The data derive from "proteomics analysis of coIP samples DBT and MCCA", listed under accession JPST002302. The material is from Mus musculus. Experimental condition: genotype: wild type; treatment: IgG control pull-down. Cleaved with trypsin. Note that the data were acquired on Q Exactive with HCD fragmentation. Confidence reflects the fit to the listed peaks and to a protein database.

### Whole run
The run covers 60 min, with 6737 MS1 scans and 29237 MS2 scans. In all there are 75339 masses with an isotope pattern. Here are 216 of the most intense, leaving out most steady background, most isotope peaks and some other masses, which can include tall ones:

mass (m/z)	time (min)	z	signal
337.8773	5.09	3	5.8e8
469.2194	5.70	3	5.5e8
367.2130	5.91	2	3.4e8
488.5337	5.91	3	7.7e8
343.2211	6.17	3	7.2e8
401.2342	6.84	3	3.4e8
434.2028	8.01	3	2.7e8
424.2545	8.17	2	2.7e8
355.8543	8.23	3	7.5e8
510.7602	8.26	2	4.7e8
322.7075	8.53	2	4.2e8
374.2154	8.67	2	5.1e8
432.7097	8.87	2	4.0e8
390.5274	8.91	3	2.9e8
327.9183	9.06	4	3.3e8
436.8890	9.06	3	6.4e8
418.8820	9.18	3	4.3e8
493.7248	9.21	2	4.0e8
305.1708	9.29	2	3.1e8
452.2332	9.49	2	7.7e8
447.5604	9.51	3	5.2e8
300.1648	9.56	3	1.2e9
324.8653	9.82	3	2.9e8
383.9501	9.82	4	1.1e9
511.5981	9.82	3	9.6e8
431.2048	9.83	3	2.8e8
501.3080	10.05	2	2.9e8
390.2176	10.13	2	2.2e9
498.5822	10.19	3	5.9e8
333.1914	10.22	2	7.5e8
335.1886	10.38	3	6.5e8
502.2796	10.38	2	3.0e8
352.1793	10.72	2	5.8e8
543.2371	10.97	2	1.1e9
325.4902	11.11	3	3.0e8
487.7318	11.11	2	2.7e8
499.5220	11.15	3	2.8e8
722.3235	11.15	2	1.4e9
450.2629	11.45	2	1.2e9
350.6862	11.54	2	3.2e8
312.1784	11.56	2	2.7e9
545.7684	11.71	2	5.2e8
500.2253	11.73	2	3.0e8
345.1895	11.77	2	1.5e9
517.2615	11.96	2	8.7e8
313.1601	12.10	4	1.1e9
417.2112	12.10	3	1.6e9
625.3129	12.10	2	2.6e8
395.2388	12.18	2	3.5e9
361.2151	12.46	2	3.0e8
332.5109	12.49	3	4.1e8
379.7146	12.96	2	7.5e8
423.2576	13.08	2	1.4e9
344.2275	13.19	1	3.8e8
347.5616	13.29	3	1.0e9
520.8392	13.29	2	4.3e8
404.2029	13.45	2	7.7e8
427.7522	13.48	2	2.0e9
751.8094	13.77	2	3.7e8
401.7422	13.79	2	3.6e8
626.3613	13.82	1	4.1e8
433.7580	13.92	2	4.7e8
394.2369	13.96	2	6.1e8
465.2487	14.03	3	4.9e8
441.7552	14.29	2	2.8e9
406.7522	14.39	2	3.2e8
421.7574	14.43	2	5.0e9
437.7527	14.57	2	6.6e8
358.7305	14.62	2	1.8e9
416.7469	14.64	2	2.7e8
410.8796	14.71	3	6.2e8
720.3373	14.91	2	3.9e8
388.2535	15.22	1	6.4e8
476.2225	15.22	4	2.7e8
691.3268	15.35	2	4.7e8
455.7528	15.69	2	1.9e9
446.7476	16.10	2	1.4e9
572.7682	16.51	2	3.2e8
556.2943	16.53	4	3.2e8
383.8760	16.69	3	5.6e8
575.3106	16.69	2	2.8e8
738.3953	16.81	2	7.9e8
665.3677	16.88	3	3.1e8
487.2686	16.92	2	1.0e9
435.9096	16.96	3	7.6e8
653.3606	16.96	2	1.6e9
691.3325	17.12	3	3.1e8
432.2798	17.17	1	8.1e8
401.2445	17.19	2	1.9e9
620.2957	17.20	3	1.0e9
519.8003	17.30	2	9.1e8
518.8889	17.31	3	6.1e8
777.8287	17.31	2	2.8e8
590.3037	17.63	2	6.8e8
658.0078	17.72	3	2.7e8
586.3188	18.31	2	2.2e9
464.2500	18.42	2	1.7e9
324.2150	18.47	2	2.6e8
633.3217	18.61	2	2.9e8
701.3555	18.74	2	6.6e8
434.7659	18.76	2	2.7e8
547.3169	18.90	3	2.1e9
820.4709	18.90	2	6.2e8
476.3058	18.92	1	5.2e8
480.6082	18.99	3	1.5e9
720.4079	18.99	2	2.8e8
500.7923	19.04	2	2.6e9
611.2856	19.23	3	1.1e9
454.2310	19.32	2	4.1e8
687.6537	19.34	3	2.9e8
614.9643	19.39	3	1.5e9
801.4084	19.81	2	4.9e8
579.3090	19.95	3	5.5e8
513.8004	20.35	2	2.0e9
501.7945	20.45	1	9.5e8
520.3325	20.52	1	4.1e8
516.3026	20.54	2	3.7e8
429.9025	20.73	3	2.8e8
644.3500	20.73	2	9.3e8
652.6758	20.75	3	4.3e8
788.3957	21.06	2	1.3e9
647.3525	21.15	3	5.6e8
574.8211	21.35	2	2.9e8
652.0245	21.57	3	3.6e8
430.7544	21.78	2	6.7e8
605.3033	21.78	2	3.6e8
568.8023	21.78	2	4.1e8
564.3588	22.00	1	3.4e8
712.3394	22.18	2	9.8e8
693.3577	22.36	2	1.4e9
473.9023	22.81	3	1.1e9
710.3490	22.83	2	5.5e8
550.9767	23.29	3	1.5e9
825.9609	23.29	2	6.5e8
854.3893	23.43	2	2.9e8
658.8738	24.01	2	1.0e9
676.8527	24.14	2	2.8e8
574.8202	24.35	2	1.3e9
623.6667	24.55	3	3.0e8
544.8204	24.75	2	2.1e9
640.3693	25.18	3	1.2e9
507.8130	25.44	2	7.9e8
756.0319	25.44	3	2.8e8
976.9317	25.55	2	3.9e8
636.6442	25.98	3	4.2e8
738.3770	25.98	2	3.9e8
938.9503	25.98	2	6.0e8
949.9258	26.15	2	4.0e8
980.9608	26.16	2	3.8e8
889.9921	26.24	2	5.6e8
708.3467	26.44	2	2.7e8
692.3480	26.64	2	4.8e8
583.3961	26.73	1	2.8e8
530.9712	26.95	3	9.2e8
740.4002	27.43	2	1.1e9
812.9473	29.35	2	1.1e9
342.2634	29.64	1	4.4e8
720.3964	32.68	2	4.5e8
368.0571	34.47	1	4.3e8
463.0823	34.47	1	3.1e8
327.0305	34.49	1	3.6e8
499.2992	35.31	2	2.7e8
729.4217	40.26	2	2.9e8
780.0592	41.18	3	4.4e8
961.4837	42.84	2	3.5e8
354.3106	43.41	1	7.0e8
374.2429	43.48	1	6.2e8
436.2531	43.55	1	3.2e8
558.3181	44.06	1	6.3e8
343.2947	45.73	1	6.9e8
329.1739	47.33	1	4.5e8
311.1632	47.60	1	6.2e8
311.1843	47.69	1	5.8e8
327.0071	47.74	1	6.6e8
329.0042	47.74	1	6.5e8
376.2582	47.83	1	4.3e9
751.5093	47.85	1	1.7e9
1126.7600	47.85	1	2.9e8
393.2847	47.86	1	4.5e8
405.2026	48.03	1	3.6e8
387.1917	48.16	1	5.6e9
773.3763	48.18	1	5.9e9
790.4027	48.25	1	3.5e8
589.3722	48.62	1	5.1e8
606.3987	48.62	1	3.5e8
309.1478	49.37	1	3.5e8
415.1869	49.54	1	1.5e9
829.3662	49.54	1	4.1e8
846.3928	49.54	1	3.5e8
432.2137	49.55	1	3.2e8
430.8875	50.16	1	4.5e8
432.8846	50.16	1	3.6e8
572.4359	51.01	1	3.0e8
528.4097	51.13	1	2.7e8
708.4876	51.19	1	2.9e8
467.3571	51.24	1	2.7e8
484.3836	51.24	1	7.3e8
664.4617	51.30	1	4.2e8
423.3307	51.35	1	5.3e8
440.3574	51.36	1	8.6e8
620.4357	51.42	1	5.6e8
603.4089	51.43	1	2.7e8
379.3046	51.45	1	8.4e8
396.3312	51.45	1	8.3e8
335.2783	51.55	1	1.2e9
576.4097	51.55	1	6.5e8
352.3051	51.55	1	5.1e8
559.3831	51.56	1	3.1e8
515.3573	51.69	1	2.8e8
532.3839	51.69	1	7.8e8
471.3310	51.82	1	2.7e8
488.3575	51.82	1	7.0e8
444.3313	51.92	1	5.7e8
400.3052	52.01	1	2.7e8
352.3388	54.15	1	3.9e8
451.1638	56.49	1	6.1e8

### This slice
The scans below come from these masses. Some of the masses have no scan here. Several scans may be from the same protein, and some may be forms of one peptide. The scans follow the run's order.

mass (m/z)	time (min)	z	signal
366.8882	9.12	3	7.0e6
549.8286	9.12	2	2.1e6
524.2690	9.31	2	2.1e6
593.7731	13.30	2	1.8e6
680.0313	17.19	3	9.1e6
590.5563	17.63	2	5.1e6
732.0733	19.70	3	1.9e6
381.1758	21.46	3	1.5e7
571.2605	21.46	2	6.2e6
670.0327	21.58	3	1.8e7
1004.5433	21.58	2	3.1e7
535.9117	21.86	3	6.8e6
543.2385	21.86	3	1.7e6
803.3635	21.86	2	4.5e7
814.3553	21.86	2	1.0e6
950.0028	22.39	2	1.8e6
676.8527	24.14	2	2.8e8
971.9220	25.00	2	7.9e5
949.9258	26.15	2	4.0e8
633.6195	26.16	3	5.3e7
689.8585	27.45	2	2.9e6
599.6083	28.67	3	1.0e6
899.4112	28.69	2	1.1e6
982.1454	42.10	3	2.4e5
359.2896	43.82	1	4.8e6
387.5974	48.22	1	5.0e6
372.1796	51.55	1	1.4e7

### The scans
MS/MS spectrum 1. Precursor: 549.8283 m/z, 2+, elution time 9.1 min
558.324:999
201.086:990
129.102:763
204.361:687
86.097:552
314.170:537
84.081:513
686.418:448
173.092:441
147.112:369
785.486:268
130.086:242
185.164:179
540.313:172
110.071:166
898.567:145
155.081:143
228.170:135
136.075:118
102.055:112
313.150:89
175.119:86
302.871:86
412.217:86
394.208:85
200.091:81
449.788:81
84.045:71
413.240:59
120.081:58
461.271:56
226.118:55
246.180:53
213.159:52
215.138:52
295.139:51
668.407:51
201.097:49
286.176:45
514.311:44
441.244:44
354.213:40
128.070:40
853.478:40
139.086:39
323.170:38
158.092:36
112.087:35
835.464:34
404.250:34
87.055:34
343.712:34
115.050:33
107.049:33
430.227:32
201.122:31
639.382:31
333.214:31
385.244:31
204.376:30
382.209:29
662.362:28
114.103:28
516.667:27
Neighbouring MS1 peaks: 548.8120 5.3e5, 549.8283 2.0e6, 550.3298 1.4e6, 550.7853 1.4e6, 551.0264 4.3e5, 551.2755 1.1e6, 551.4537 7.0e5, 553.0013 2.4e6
Possible identities:
1) AELVKPGASVK [very strong]
Marked peaks: 147.112 is y1 | 246.180 is y2 | 333.214 is y3 | 404.250 is y4 | 461.271 is y5 | 558.324 is y6 | 686.418 is y7 | 343.712 is y7^2+ | 785.486 is y8 | 898.567 is y9 | 449.788 is y9^2+ | 514.311 is y10^2+ | 201.086 is b2 | 314.170 is b3 | 413.240 is b4 | 853.478 is b9 | 129.102 is y1-H2O | 130.086 is y1-NH3 | 228.170 is y2-H2O | 540.313 is y6-H2O | 668.407 is y7-H2O | 835.464 is b9-H2O | 173.092 is a2 | 286.176 is a3 | 385.244 is a4 | 155.081 is PG internal | 185.164 is LV-CO internal | 213.159 is LV internal | 226.118 is PGA internal | 313.150 is PGAS internal | 354.213 is KPGA internal | 412.217 is PGASV internal | 84.045 is Imm-E-H2O | 84.081 is Imm-K-NH3 | 86.097 is Imm-L/I | 102.055 is Imm-E

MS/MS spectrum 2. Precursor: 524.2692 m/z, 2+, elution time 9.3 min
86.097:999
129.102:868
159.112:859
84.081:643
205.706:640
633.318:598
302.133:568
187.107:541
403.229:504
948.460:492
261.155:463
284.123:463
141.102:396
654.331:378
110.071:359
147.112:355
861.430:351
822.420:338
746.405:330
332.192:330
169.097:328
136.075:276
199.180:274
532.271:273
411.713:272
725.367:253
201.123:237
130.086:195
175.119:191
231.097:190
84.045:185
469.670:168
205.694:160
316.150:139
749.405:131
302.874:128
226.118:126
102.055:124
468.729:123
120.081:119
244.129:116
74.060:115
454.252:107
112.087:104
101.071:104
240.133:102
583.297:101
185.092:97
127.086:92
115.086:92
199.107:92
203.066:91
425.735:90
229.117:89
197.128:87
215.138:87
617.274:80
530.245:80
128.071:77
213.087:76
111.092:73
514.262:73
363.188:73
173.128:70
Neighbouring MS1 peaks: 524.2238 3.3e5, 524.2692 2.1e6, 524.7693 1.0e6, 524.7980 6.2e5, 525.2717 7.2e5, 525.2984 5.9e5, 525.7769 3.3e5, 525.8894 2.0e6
Possible identities:
1) VSDLTQ[+0.9840]AANK [very strong]
Marked peaks: 147.112 is y1 | 261.155 is y2 | 332.192 is y3 | 403.229 is y4 | 532.271 is y5 | 633.318 is y6 | 746.405 is y7 | 861.430 is y8 | 948.460 is y9 | 187.107 is b2 | 302.133 is b3 | 129.102 is y1-H2O | 130.086 is y1-NH3 | 244.129 is y2-NH3 | 169.097 is b2-H2O | 284.123 is b3-H2O | 159.112 is a2 | 197.128 is LT-H2O internal | 201.123 is DL-CO internal | 203.066 is SD internal | 213.087 is TQ[+0.9840]-H2O internal | 215.138 is LT internal | 229.117 is DL internal | 231.097 is TQ[+0.9840] internal | 316.150 is SDL internal | 74.060 is Imm-T | 84.081 is Imm-K-NH3 | 86.097 is Imm-L/I

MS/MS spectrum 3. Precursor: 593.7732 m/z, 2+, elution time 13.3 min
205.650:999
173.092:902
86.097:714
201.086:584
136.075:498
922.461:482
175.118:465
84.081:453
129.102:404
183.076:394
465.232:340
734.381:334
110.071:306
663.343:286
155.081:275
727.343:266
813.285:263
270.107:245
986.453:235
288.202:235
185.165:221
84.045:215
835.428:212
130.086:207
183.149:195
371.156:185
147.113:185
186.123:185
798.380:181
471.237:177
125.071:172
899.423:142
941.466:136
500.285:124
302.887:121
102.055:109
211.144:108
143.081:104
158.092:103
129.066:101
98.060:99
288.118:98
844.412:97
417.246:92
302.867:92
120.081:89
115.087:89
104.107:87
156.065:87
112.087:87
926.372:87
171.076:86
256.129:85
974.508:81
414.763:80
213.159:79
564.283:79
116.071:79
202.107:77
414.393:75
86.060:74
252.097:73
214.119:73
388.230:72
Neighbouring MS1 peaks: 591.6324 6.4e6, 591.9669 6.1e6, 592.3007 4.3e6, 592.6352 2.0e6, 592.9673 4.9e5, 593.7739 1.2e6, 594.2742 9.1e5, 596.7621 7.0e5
Possible identities:
1) [+26.0157]-SSSTAYM[+15.9949]ELR [strong]
Marked peaks: 175.118 is y1 | 288.202 is y2 | 417.246 is y3 | 564.283 is y4 | 727.343 is y5 | 798.380 is y6 | 899.423 is y7 | 986.453 is y8 | 201.086 is b2 | 288.118 is b3 | 158.092 is y1-NH3 | 500.285 is y4-CH4SO | 663.343 is y5-CH4SO | 734.381 is y6-CH4SO | 835.428 is y7-CH4SO | 922.461 is y8-CH4SO | 183.076 is b2-H2O | 270.107 is b3-H2O | 371.156 is b4-H2O | 86.060 is a1 | 173.092 is a2 | 84.045 is Imm-E-H2O | 86.097 is Imm-L/I | 102.055 is Imm-E | 112.087 is Imm-R-NH3 | 136.075 is Imm-Y

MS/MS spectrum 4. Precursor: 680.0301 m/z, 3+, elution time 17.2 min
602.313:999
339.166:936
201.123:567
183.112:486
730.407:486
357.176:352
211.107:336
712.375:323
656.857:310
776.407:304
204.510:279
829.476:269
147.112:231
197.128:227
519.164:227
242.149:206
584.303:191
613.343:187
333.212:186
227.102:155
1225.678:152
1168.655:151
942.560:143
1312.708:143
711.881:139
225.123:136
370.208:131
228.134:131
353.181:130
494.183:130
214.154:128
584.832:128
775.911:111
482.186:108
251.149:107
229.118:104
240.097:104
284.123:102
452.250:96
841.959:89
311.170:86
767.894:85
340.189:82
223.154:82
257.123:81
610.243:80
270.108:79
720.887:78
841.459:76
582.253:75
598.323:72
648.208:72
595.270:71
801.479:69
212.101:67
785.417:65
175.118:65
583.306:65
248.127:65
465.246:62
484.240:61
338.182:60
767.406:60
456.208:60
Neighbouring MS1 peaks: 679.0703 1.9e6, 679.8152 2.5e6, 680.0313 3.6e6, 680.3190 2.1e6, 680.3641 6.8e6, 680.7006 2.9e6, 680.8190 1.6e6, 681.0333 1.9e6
Possible identities:
1) EVQLQQSGPELVKPGDSVK [very strong]
Marked peaks: 147.112 is y1 | 333.212 is y3 | 602.313 is y6 | 730.407 is y7 | 829.476 is y8 | 942.560 is y9 | 1168.655 is y11 | 584.832 is y11^2+ | 1225.678 is y12 | 613.343 is y12^2+ | 1312.708 is y13 | 656.857 is y13^2+ | 720.887 is y14^2+ | 841.459 is y16^2+ | 229.118 is b2 | 357.176 is b3 | 598.323 is b5 | 584.303 is y6-H2O | 711.881 is y14-H2O^2+ | 712.375 is y14-NH3^2+ | 775.911 is y15-H2O^2+ | 776.407 is y15-NH3^2+ | 211.107 is b2-H2O | 339.166 is b3-H2O | 452.250 is b4-H2O | 201.123 is a2 | 214.154 is QL-CO internal | 227.102 is PE internal | 228.134 is VQ internal | 242.149 is QL internal | 257.123 is QQ internal | 270.108 is PGD internal | 284.123 is GPE internal | 340.189 is PEL internal | 370.208 is QLQ internal | 456.208 is PGDSV internal | 841.959 is y16^2+ isotope

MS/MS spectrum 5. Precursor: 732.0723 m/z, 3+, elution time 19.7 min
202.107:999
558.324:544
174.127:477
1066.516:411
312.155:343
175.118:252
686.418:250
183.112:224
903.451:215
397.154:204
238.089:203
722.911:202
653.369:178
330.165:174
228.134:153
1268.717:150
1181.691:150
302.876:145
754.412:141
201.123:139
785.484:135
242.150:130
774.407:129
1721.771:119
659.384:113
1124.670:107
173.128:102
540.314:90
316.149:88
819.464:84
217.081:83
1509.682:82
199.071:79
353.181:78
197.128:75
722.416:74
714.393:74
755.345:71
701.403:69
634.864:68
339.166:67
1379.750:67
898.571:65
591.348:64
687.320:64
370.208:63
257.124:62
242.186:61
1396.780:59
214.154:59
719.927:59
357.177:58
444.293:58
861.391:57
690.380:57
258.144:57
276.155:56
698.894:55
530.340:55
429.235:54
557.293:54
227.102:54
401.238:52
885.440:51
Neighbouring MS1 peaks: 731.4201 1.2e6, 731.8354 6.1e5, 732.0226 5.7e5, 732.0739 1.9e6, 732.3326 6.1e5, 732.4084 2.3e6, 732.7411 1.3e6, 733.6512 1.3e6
Possible identities:
1) LSEVQLQQSGPELVKPGASVK [very strong]
Marked peaks: 558.324 is y6 | 686.418 is y7 | 785.484 is y8 | 898.571 is y9 | 1124.670 is y11 | 1181.691 is y12 | 591.348 is y12^2+ | 1268.717 is y13 | 634.864 is y13^2+ | 1396.780 is y14 | 698.894 is y14^2+ | 819.464 is y16^2+ | 201.123 is b2 | 330.165 is b3 | 429.235 is b4 | 557.293 is b5 | 540.314 is y6-H2O | 1379.750 is y14-NH3 | 690.380 is y14-NH3^2+ | 754.412 is y15-NH3^2+ | 183.112 is b2-H2O | 312.155 is b3-H2O | 173.128 is a2 | 401.238 is a4 | 258.144 is ASV internal | 316.149 is SEV internal | 339.166 is EVQ-H2O internal | 357.177 is EVQ internal | 370.208 is QLQ internal

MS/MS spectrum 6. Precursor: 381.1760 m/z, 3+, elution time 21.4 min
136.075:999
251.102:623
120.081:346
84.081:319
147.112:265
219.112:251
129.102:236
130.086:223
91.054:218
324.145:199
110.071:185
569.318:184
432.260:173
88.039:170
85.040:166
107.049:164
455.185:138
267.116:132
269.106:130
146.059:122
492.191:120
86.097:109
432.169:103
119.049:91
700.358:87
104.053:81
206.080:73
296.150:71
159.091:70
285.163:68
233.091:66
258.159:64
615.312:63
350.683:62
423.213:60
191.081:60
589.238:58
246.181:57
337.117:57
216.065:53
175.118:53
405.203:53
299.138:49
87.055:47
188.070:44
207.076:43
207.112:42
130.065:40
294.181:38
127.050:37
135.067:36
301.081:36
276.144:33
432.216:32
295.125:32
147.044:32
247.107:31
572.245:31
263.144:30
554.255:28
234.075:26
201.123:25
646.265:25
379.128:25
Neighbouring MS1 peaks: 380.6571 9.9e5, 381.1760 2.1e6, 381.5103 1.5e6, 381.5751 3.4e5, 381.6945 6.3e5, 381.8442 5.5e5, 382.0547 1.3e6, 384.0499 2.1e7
Possible identities:
1) DYYMHWVK [very strong]
Marked peaks: 147.112 is y1 | 246.181 is y2 | 432.260 is y3 | 569.318 is y4 | 285.163 is y4^2+ | 700.358 is y5 | 350.683 is y5^2+ | 432.216 is y6^2+ | 129.102 is y1-H2O | 130.086 is y1-NH3 | 88.039 is a1 | 251.102 is a2 | 269.106 is MH internal | 296.150 is HW-CO internal | 324.145 is HW internal | 423.213 is HWV internal | 432.169 is YMH internal | 455.185 is MHW internal | 554.255 is MHWV internal | 84.081 is Imm-K-NH3 | 104.053 is Imm-M | 110.071 is Imm-H | 136.075 is Imm-Y | 159.091 is Imm-W

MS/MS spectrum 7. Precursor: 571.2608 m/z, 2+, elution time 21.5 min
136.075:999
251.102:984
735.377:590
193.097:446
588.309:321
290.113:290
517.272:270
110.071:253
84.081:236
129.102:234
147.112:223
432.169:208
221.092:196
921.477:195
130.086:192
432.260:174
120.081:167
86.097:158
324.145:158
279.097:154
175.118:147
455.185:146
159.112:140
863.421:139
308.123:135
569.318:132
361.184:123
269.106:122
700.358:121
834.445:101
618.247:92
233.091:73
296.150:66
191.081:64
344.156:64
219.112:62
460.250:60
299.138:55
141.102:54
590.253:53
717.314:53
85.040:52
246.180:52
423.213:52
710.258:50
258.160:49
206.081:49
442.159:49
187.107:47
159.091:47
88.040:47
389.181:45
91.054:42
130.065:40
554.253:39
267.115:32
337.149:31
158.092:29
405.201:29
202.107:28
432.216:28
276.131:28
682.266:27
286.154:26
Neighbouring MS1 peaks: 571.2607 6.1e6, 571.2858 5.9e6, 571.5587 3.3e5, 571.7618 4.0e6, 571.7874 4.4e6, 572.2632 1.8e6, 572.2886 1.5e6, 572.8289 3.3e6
Same neutral mass as scan 6, in a different charge state and at about the same time. Shared peaks include scan 6's y1, y2, y3, y4, y5 and y6^2+.
Possible identities:
1) DYYMHWVK [very strong]
Marked peaks: 147.112 is y1 | 246.180 is y2 | 432.260 is y3 | 569.318 is y4 | 700.358 is y5 | 863.421 is y6 | 432.216 is y6^2+ | 279.097 is b2 | 442.159 is b3 | 710.258 is b5 | 129.102 is y1-H2O | 130.086 is y1-NH3 | 88.040 is a1 | 251.102 is a2 | 682.266 is a5 | 423.213 is HWV internal | 432.169 is YMH internal | 455.185 is MHW internal | 554.253 is MHWV internal | 618.247 is YMHW internal | 84.081 is Imm-K-NH3 | 110.071 is Imm-H | 136.075 is Imm-Y | 159.091 is Imm-W

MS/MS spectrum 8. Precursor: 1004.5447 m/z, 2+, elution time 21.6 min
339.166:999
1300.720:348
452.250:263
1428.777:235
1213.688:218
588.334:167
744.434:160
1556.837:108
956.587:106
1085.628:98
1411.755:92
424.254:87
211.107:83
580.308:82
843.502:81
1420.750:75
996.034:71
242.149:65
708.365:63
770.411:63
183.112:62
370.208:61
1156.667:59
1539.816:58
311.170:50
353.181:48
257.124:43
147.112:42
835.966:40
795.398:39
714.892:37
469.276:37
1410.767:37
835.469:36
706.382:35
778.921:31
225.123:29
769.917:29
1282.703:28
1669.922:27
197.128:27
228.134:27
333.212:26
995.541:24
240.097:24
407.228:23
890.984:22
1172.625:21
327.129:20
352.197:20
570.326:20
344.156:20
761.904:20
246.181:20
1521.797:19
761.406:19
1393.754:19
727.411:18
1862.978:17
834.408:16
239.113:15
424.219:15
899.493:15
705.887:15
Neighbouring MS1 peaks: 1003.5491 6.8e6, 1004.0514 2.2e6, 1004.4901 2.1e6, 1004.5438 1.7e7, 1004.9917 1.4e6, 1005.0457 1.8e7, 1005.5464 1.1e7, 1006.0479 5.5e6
Compared with scan 1, the neutral mass is about 909.43 Da heavier. The peaks in common include that scan's y1, y2 and y3.
Possible identities:
1) [-17.0265]-QVQLQQSDAELVKPGASVK [strong]
Marked peaks: 147.112 is y1 | 246.181 is y2 | 333.212 is y3 | 1213.688 is y12 | 1300.720 is y13 | 1428.777 is y14 | 714.892 is y14^2+ | 1556.837 is y15 | 778.921 is y15^2+ | 1669.922 is y16 | 835.469 is y16^2+ | 899.493 is y17^2+ | 211.107 is b2 | 339.166 is b3 | 452.250 is b4 | 580.308 is b5 | 708.365 is b6 | 795.398 is b7 | 1282.703 is y13-H2O | 1410.767 is y14-H2O | 1411.755 is y14-NH3 | 705.887 is y14-H2O^2+ | 706.382 is y14-NH3^2+ | 1539.816 is y15-NH3 | 769.917 is y15-H2O^2+ | 770.411 is y15-NH3^2+ | 890.984 is y17-NH3^2+ | 183.112 is a2 | 311.170 is a3 | 424.254 is a4 | 995.541 is precursor-H2O^2+ | 996.034 is precursor-NH3^2+ | 228.134 is VQ internal | 242.149 is QL internal | 257.124 is QQ internal | 344.156 is QQS internal | 370.208 is QLQ internal | 469.276 is VQLQ internal | 835.966 is y16^2+ isotope

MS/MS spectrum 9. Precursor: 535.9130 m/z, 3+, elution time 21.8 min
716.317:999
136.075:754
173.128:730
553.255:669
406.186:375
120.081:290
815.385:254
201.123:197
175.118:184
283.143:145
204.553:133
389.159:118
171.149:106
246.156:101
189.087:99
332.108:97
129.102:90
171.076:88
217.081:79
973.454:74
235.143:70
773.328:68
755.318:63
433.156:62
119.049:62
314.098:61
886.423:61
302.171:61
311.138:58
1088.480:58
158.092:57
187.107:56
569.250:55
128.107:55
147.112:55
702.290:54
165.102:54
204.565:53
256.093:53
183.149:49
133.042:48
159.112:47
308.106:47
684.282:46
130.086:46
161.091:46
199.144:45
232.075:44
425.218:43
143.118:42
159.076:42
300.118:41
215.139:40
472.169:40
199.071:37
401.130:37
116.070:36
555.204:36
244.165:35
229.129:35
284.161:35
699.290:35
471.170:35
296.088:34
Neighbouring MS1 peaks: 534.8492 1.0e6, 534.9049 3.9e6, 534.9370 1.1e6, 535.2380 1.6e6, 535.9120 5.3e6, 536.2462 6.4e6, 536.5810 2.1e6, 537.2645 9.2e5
Possible identities:
1) SLTSEDSAVYFC[+57.0215]AR [very strong]
Marked peaks: 175.118 is y1 | 246.156 is y2 | 406.186 is y3 | 553.255 is y4 | 716.317 is y5 | 815.385 is y6 | 886.423 is y7 | 973.454 is y8 | 1088.480 is y9 | 201.123 is b2 | 302.171 is b3 | 158.092 is y1-NH3 | 229.129 is y2-NH3 | 389.159 is y3-NH3 | 699.290 is y5-NH3 | 284.161 is b3-H2O | 702.290 is b7-H2O | 773.328 is b8-H2O | 173.128 is a2 | 159.076 is SA internal | 161.091 is TS-CO internal | 171.076 is TS-H2O internal | 189.087 is TS internal | 199.071 is SE-H2O internal | 215.139 is LT internal | 217.081 is SE internal | 232.075 is C[+57.0215]A internal | 283.143 is YF-CO internal | 308.106 is FC[+57.0215] internal | 311.138 is YF internal | 314.098 is SED-H2O internal | 332.108 is SED internal | 433.156 is TSED internal | 471.170 is YFC[+57.0215] internal | 120.081 is Imm-F | 133.042 is Imm-C(cam) | 136.075 is Imm-Y

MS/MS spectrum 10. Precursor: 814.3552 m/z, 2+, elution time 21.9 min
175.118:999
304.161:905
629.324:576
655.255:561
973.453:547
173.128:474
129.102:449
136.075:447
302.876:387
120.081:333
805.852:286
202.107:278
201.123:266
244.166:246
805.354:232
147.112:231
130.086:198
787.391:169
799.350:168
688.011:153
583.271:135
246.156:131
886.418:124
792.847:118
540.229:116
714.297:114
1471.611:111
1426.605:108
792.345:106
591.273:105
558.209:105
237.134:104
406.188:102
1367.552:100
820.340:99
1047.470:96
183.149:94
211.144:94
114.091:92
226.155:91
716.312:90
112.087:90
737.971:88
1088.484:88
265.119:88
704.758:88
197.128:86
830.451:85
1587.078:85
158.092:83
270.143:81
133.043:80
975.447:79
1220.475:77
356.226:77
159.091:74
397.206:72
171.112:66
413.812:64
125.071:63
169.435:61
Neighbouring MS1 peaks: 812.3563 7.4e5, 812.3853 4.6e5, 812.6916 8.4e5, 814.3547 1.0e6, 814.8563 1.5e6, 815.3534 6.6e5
Compared with scan 9, the neutral mass is about 21.98 Da heavier. Recurring here: that scan's b2, y1, y2, y3, y5, y7, y8 and y9.
Possible identities:
1) SLTSEDSAVYFC[+57.0215]AR with a sodium ion in place of a proton (+21.982 Da) (unlocalised) [strong]
Marked peaks: 175.118 is y1 | 246.156 is y2 | 406.188 is y3 | 716.312 is y5 | 886.418 is y7 | 973.453 is y8 | 1088.484 is y9 | 714.297 is y12^2+ | 201.123 is b2 | 540.229 is b5 | 655.255 is b6 | 158.092 is y1-NH3 | 173.128 is a2 | 805.354 is precursor-H2O^2+ | 805.852 is precursor-NH3^2+ | 171.112 is AV internal | 112.087 is Imm-R-NH3 | 120.081 is Imm-F | 133.043 is Imm-C(cam) | 136.075 is Imm-Y

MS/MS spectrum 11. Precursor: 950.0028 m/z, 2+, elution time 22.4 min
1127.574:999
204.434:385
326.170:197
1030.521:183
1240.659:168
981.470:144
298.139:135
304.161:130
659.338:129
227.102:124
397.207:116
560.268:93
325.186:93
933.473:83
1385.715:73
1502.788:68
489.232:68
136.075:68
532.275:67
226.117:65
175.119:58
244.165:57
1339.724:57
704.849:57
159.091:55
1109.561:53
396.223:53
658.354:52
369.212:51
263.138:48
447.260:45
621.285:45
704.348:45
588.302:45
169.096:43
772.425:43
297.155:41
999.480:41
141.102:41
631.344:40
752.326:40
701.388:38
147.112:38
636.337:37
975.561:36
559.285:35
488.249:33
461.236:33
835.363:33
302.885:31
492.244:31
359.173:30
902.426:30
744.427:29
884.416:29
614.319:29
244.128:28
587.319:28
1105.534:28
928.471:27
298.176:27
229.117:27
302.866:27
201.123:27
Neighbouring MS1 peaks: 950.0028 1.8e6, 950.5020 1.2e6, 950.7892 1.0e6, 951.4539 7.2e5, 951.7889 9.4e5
Possible identities:
1) APQ[+0.9840]VYVLPPPAEEMTKK [strong]
Marked peaks: 147.112 is y1 | 636.337 is y5 | 933.473 is y8 | 1030.521 is y9 | 1127.574 is y10 | 1240.659 is y11 | 1339.724 is y12 | 1502.788 is y13 | 169.096 is b2 | 298.139 is b3 | 397.207 is b4 | 560.268 is b5 | 659.338 is b6 | 772.425 is b7 | 1109.561 is y10-H2O | 141.102 is a2 | 369.212 is a4 | 532.275 is a5 | 631.344 is a6 | 744.427 is a7 | 201.123 is Q[+0.9840]V-CO internal | 227.102 is PQ[+0.9840] internal | 229.117 is Q[+0.9840]V internal | 263.138 is VY internal | 326.170 is PQ[+0.9840]V internal | 489.232 is PQ[+0.9840]VY internal | 492.244 is PPPAE internal | 588.302 is PQ[+0.9840]VYV internal | 621.285 is PPPAEE internal | 701.388 is PQ[+0.9840]VYVL internal | 136.075 is Imm-Y

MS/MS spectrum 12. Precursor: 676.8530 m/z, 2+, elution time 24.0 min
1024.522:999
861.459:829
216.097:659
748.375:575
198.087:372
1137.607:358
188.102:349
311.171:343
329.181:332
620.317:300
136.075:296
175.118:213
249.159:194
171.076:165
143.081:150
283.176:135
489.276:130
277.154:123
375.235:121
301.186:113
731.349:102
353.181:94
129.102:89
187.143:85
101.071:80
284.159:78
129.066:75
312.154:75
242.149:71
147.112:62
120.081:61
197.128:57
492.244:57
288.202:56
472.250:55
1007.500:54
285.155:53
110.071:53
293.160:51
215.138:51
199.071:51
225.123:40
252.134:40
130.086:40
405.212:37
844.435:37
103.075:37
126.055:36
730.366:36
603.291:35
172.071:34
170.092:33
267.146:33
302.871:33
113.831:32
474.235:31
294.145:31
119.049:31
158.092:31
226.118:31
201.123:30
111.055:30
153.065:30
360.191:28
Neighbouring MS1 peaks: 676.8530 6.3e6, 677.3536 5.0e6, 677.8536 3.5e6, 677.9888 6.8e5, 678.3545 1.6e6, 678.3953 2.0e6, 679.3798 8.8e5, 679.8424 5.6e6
Possible identities:
1) NTLYPQM[+15.9949]SKVR [very weak]
Marked peaks: 175.118 is y1 | 861.459 is y7 | 1024.522 is y8 | 1137.607 is y9 | 216.097 is b2 | 329.181 is b3 | 492.244 is b4 | 158.092 is y1-NH3 | 844.435 is y7-NH3 | 1007.500 is y8-NH3 | 198.087 is b2-H2O | 199.071 is b2-NH3 | 311.171 is b3-H2O | 312.154 is b3-NH3 | 474.235 is b4-H2O | 188.102 is a2 | 301.186 is a3 | 187.143 is TL-CO internal | 197.128 is TL-H2O internal | 215.138 is TL internal | 226.118 is PQ internal | 249.159 is LY-CO internal | 277.154 is LY internal | 101.071 is Imm-Q | 136.075 is Imm-Y

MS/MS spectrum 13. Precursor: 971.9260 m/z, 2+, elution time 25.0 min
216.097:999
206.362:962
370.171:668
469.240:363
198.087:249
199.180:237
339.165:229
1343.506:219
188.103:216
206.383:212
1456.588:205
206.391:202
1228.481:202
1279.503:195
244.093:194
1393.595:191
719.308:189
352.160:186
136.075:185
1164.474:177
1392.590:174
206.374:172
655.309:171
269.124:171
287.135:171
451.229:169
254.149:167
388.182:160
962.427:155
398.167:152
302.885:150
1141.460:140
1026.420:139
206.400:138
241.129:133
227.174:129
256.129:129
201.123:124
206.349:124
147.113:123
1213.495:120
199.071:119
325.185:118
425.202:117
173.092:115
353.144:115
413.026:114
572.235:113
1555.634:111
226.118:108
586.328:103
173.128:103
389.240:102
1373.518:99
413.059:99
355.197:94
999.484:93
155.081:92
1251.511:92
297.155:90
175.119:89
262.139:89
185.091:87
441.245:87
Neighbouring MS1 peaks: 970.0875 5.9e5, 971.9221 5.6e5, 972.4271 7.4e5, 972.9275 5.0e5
Possible identities:
1) NTATVLDSDGSYFM[+15.9949]YS[+27.9949]K [strong]
Marked peaks: 147.113 is y1 | 262.139 is y2 | 425.202 is y3 | 572.235 is y4 | 719.308 is y5 | 1026.420 is y8 | 1228.481 is y10 | 1343.506 is y11 | 1456.588 is y12 | 216.097 is b2 | 287.135 is b3 | 388.182 is b4 | 655.309 is y5-CH4SO | 962.427 is y8-CH4SO | 1279.503 is y11-CH4SO | 1392.590 is y12-CH4SO | 198.087 is b2-H2O | 199.071 is b2-NH3 | 269.124 is b3-H2O | 370.171 is b4-H2O | 469.240 is b5-H2O | 188.103 is a2 | 155.081 is TA-H2O internal | 173.092 is TA internal | 173.128 is TV-CO internal | 201.123 is TV internal | 398.167 is SYF internal | 136.075 is Imm-Y | 1393.595 is y12-CH4SO isotope

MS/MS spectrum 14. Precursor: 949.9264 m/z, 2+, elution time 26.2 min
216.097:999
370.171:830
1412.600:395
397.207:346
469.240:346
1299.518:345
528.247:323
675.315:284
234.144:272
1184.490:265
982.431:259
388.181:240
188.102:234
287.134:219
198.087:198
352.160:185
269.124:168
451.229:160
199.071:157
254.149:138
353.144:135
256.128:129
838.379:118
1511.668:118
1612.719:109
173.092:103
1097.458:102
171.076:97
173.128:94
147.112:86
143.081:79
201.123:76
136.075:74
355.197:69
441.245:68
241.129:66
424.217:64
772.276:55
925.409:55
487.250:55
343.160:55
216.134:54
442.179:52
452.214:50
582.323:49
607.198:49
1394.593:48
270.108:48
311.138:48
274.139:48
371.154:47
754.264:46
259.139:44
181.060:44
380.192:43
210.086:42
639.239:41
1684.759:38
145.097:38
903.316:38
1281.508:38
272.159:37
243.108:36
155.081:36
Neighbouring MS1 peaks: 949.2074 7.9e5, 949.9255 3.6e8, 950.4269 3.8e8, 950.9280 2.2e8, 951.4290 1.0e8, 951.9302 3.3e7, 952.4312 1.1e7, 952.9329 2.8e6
Relative to scan 13, this peptide measures about 44.00 Da lighter. The peaks in common include scan 13's b2, b3, b4 and y1. Shifted by that mass: that scan's y4 to 528.247, y5 to 675.315, y8 to 982.431, y10 to 1184.490, y11 to 1299.518.
Possible identities:
1) NTATVLDSDGSYFMYSK [very strong]
Marked peaks: 147.112 is y1 | 234.144 is y2 | 397.207 is y3 | 528.247 is y4 | 675.315 is y5 | 838.379 is y6 | 925.409 is y7 | 982.431 is y8 | 1097.458 is y9 | 1184.490 is y10 | 1299.518 is y11 | 1412.600 is y12 | 1511.668 is y13 | 1612.719 is y14 | 216.097 is b2 | 287.134 is b3 | 388.181 is b4 | 487.250 is b5 | 216.134 is y2-H2O | 1281.508 is y11-H2O | 1394.593 is y12-H2O | 198.087 is b2-H2O | 199.071 is b2-NH3 | 269.124 is b3-H2O | 270.108 is b3-NH3 | 370.171 is b4-H2O | 371.154 is b4-NH3 | 469.240 is b5-H2O | 582.323 is b6-H2O | 188.102 is a2 | 259.139 is a3 | 145.097 is TA-CO internal | 155.081 is TA-H2O internal | 173.092 is TA internal | 173.128 is TV-CO internal | 201.123 is TV internal | 254.149 is ATV-H2O internal | 256.128 is TAT-H2O internal | 272.159 is ATV internal | 274.139 is TAT internal | 311.138 is YF internal | 442.179 is YFM internal | 136.075 is Imm-Y

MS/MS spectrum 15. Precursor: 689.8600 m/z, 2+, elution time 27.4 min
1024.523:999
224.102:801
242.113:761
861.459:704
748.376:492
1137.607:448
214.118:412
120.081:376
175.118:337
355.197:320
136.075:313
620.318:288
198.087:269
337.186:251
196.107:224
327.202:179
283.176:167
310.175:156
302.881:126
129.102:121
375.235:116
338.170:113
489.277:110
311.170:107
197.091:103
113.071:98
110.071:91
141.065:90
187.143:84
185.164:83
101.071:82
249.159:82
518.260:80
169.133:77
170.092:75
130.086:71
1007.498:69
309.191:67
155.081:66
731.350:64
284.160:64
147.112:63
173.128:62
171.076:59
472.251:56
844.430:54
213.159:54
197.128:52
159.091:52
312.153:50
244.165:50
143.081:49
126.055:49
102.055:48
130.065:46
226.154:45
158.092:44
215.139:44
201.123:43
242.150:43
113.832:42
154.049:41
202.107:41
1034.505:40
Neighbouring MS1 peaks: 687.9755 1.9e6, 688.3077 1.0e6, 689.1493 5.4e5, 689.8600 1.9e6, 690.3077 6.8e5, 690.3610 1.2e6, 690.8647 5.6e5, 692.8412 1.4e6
Possible identities:
1) [+26.0157]-NTLYPQM[+15.9949]SKVR [moderate]
Marked peaks: 175.118 is y1 | 861.459 is y7 | 1024.523 is y8 | 1137.607 is y9 | 141.065 is b1 | 242.113 is b2 | 355.197 is b3 | 518.260 is b4 | 158.092 is y1-NH3 | 844.430 is y7-NH3 | 1007.498 is y8-NH3 | 224.102 is b2-H2O | 337.186 is b3-H2O | 338.170 is b3-NH3 | 113.071 is a1 | 214.118 is a2 | 327.202 is a3 | 187.143 is TL-CO internal | 197.128 is TL-H2O internal | 215.139 is TL internal | 101.071 is Imm-Q | 136.075 is Imm-Y

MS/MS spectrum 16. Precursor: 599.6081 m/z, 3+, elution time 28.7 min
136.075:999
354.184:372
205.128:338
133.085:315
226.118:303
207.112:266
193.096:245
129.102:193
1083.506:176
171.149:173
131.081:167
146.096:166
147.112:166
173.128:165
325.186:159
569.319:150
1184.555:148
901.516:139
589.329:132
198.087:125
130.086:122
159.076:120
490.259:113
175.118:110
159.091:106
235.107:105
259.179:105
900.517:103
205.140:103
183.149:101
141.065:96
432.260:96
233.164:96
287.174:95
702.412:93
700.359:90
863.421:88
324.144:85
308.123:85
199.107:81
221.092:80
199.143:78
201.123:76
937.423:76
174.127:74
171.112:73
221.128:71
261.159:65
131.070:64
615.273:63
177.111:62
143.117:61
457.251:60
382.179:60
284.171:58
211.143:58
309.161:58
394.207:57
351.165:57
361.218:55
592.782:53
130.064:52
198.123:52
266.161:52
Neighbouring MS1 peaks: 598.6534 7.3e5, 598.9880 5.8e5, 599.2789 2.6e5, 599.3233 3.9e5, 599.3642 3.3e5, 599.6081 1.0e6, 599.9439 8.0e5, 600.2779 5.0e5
Possible identities:
1) ASGYSFTGYYMHWVK [very strong]
Marked peaks: 147.112 is y1 | 432.260 is y3 | 569.319 is y4 | 700.359 is y5 | 863.421 is y6 | 1083.506 is y8 | 1184.555 is y9 | 592.782 is y9^2+ | 159.076 is b2 | 129.102 is y1-H2O | 130.086 is y1-NH3 | 141.065 is b2-H2O | 198.087 is b3-H2O | 131.081 is a2 | 308.123 is SGY internal | 136.075 is Imm-Y | 159.091 is Imm-W

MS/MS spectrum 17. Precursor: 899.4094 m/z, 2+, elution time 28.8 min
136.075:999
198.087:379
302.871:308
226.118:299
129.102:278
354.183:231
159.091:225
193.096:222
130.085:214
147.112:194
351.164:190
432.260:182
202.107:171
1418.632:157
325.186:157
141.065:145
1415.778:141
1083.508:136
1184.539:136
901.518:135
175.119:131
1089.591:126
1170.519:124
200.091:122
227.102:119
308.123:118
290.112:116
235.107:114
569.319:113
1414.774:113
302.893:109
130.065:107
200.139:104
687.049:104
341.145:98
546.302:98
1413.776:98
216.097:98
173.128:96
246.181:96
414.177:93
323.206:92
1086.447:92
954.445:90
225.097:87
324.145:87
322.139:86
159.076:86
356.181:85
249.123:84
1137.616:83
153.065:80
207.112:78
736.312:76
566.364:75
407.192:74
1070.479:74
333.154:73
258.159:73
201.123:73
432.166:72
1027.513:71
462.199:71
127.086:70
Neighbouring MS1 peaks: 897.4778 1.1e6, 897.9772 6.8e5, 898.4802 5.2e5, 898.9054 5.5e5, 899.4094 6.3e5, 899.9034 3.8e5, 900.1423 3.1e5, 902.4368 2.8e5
Possible identities:
1) ASGYSFTGYYMHWVK selected as M+1 [very strong]
Marked peaks: 147.112 is y1 | 246.181 is y2 | 432.260 is y3 | 569.319 is y4 | 1083.508 is y8 | 159.076 is b2 | 216.097 is b3 | 129.102 is y1-H2O | 130.085 is y1-NH3 | 141.065 is b2-H2O | 198.087 is b3-H2O | 290.112 is SGY-H2O internal | 308.123 is SGY internal | 322.139 is TGY internal | 432.166 is YMH internal | 136.075 is Imm-Y | 159.091 is Imm-W

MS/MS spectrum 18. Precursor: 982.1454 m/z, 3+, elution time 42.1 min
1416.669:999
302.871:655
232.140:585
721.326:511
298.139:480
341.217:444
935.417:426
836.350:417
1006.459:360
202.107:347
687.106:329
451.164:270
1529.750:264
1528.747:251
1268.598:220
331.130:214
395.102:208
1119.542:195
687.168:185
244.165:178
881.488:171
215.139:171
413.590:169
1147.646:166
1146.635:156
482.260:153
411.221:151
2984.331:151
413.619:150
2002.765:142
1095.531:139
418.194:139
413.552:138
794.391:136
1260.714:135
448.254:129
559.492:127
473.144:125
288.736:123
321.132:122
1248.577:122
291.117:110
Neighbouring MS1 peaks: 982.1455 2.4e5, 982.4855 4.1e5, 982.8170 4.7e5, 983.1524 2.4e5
Possible identities:
1) KEFSLTC[+57.0215]MITGFLPAEIAVDWTSN[+0.9840]GR [strong]
Marked peaks: 232.140 is y2 | 721.326 is y6 | 836.350 is y7 | 935.417 is y8 | 1006.459 is y9 | 1119.542 is y10 | 1248.577 is y11 | 1416.669 is y13 | 1529.750 is y14 | 1268.598 is b11 | 1528.747 is b13 | 215.139 is LT internal | 298.139 is PAE internal | 411.221 is LPAE internal | 482.260 is PAEIA internal

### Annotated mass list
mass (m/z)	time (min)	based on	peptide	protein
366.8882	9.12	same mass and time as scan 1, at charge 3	AELVKPGASVK	Ig-like domain-containing protein (Q9D8L4) (or a close relative)
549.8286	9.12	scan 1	AELVKPGASVK	Ig-like domain-containing protein (Q9D8L4) (or a close relative)
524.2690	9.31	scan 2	VSDLTQ[+0.9840]AANK	Des
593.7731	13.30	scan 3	[+26.0157]-SSSTAYM[+15.9949]ELR	Igh
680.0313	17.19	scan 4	EVQLQQSGPELVKPGDSVK	a variant or close relative of Igh
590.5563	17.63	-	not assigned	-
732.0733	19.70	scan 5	LSEVQLQQSGPELVKPGASVK	a variant or close relative of Igh
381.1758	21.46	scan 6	DYYMHWVK	Igh
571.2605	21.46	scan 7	DYYMHWVK	Igh
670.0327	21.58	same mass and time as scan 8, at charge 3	[-17.0265]-QVQLQQSDAELVKPGASVK	a variant or close relative of Ig-like domain-containing protein (Q9D8L4)
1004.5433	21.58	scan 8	[-17.0265]-QVQLQQSDAELVKPGASVK	a variant or close relative of Ig-like domain-containing protein (Q9D8L4)
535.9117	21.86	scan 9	SLTSEDSAVYFC[+57.0215]AR	Ig-like domain-containing protein (Q9D8L4) (or a close relative)
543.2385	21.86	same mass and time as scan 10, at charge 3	SLTSEDSAVYFC[+57.0215]AR plus a sodium ion in place of a proton (+21.982 Da), site not determined	Ig-like domain-containing protein (Q9D8L4) (or a close relative)
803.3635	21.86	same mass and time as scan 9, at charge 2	SLTSEDSAVYFC[+57.0215]AR	Ig-like domain-containing protein (Q9D8L4) (or a close relative)
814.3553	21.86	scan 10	SLTSEDSAVYFC[+57.0215]AR plus a sodium ion in place of a proton (+21.982 Da), site not determined	Ig-like domain-containing protein (Q9D8L4) (or a close relative)
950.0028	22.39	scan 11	APQ[+0.9840]VYVLPPPAEEMTKK	Ig-like domain-containing protein (Q9D8L4)
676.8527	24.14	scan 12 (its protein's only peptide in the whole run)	NTLYPQM[+15.9949]SKVR (only a guess)	Ighv4-2, if the peptide is right (rests on one peptide)
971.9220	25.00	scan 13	NTATVLDSDGSYFM[+15.9949]YS[+27.9949]K	Ig-like domain-containing protein (Q9D8L4)
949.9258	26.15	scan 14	NTATVLDSDGSYFMYSK	Ig-like domain-containing protein (Q9D8L4)
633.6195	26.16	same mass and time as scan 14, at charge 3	NTATVLDSDGSYFMYSK	Ig-like domain-containing protein (Q9D8L4)
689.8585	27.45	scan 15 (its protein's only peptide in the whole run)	[+26.0157]-NTLYPQM[+15.9949]SKVR (uncertain)	Ighv4-2, if the peptide is right (rests on one peptide)
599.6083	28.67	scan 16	ASGYSFTGYYMHWVK	a variant or close relative of Igh
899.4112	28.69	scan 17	ASGYSFTGYYMHWVK selected as M+1	a variant or close relative of Igh
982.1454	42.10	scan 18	KEFSLTC[+57.0215]MITGFLPAEIAVDWTSN[+0.9840]GR	Ig-like domain-containing protein (Q9D8L4)
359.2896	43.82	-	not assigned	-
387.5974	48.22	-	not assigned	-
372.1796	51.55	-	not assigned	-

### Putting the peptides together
- Scans 1, 8, 9, 10, 11, 13, 14 and 18: 6 peptides of Ig-like domain-containing protein (Q9D8L4) or of its close relatives.
- Scans 3, 4, 5, 6, 7, 16 and 17: 5 peptides of Igh protein (Igh, Q6PJA7) or of its close relatives.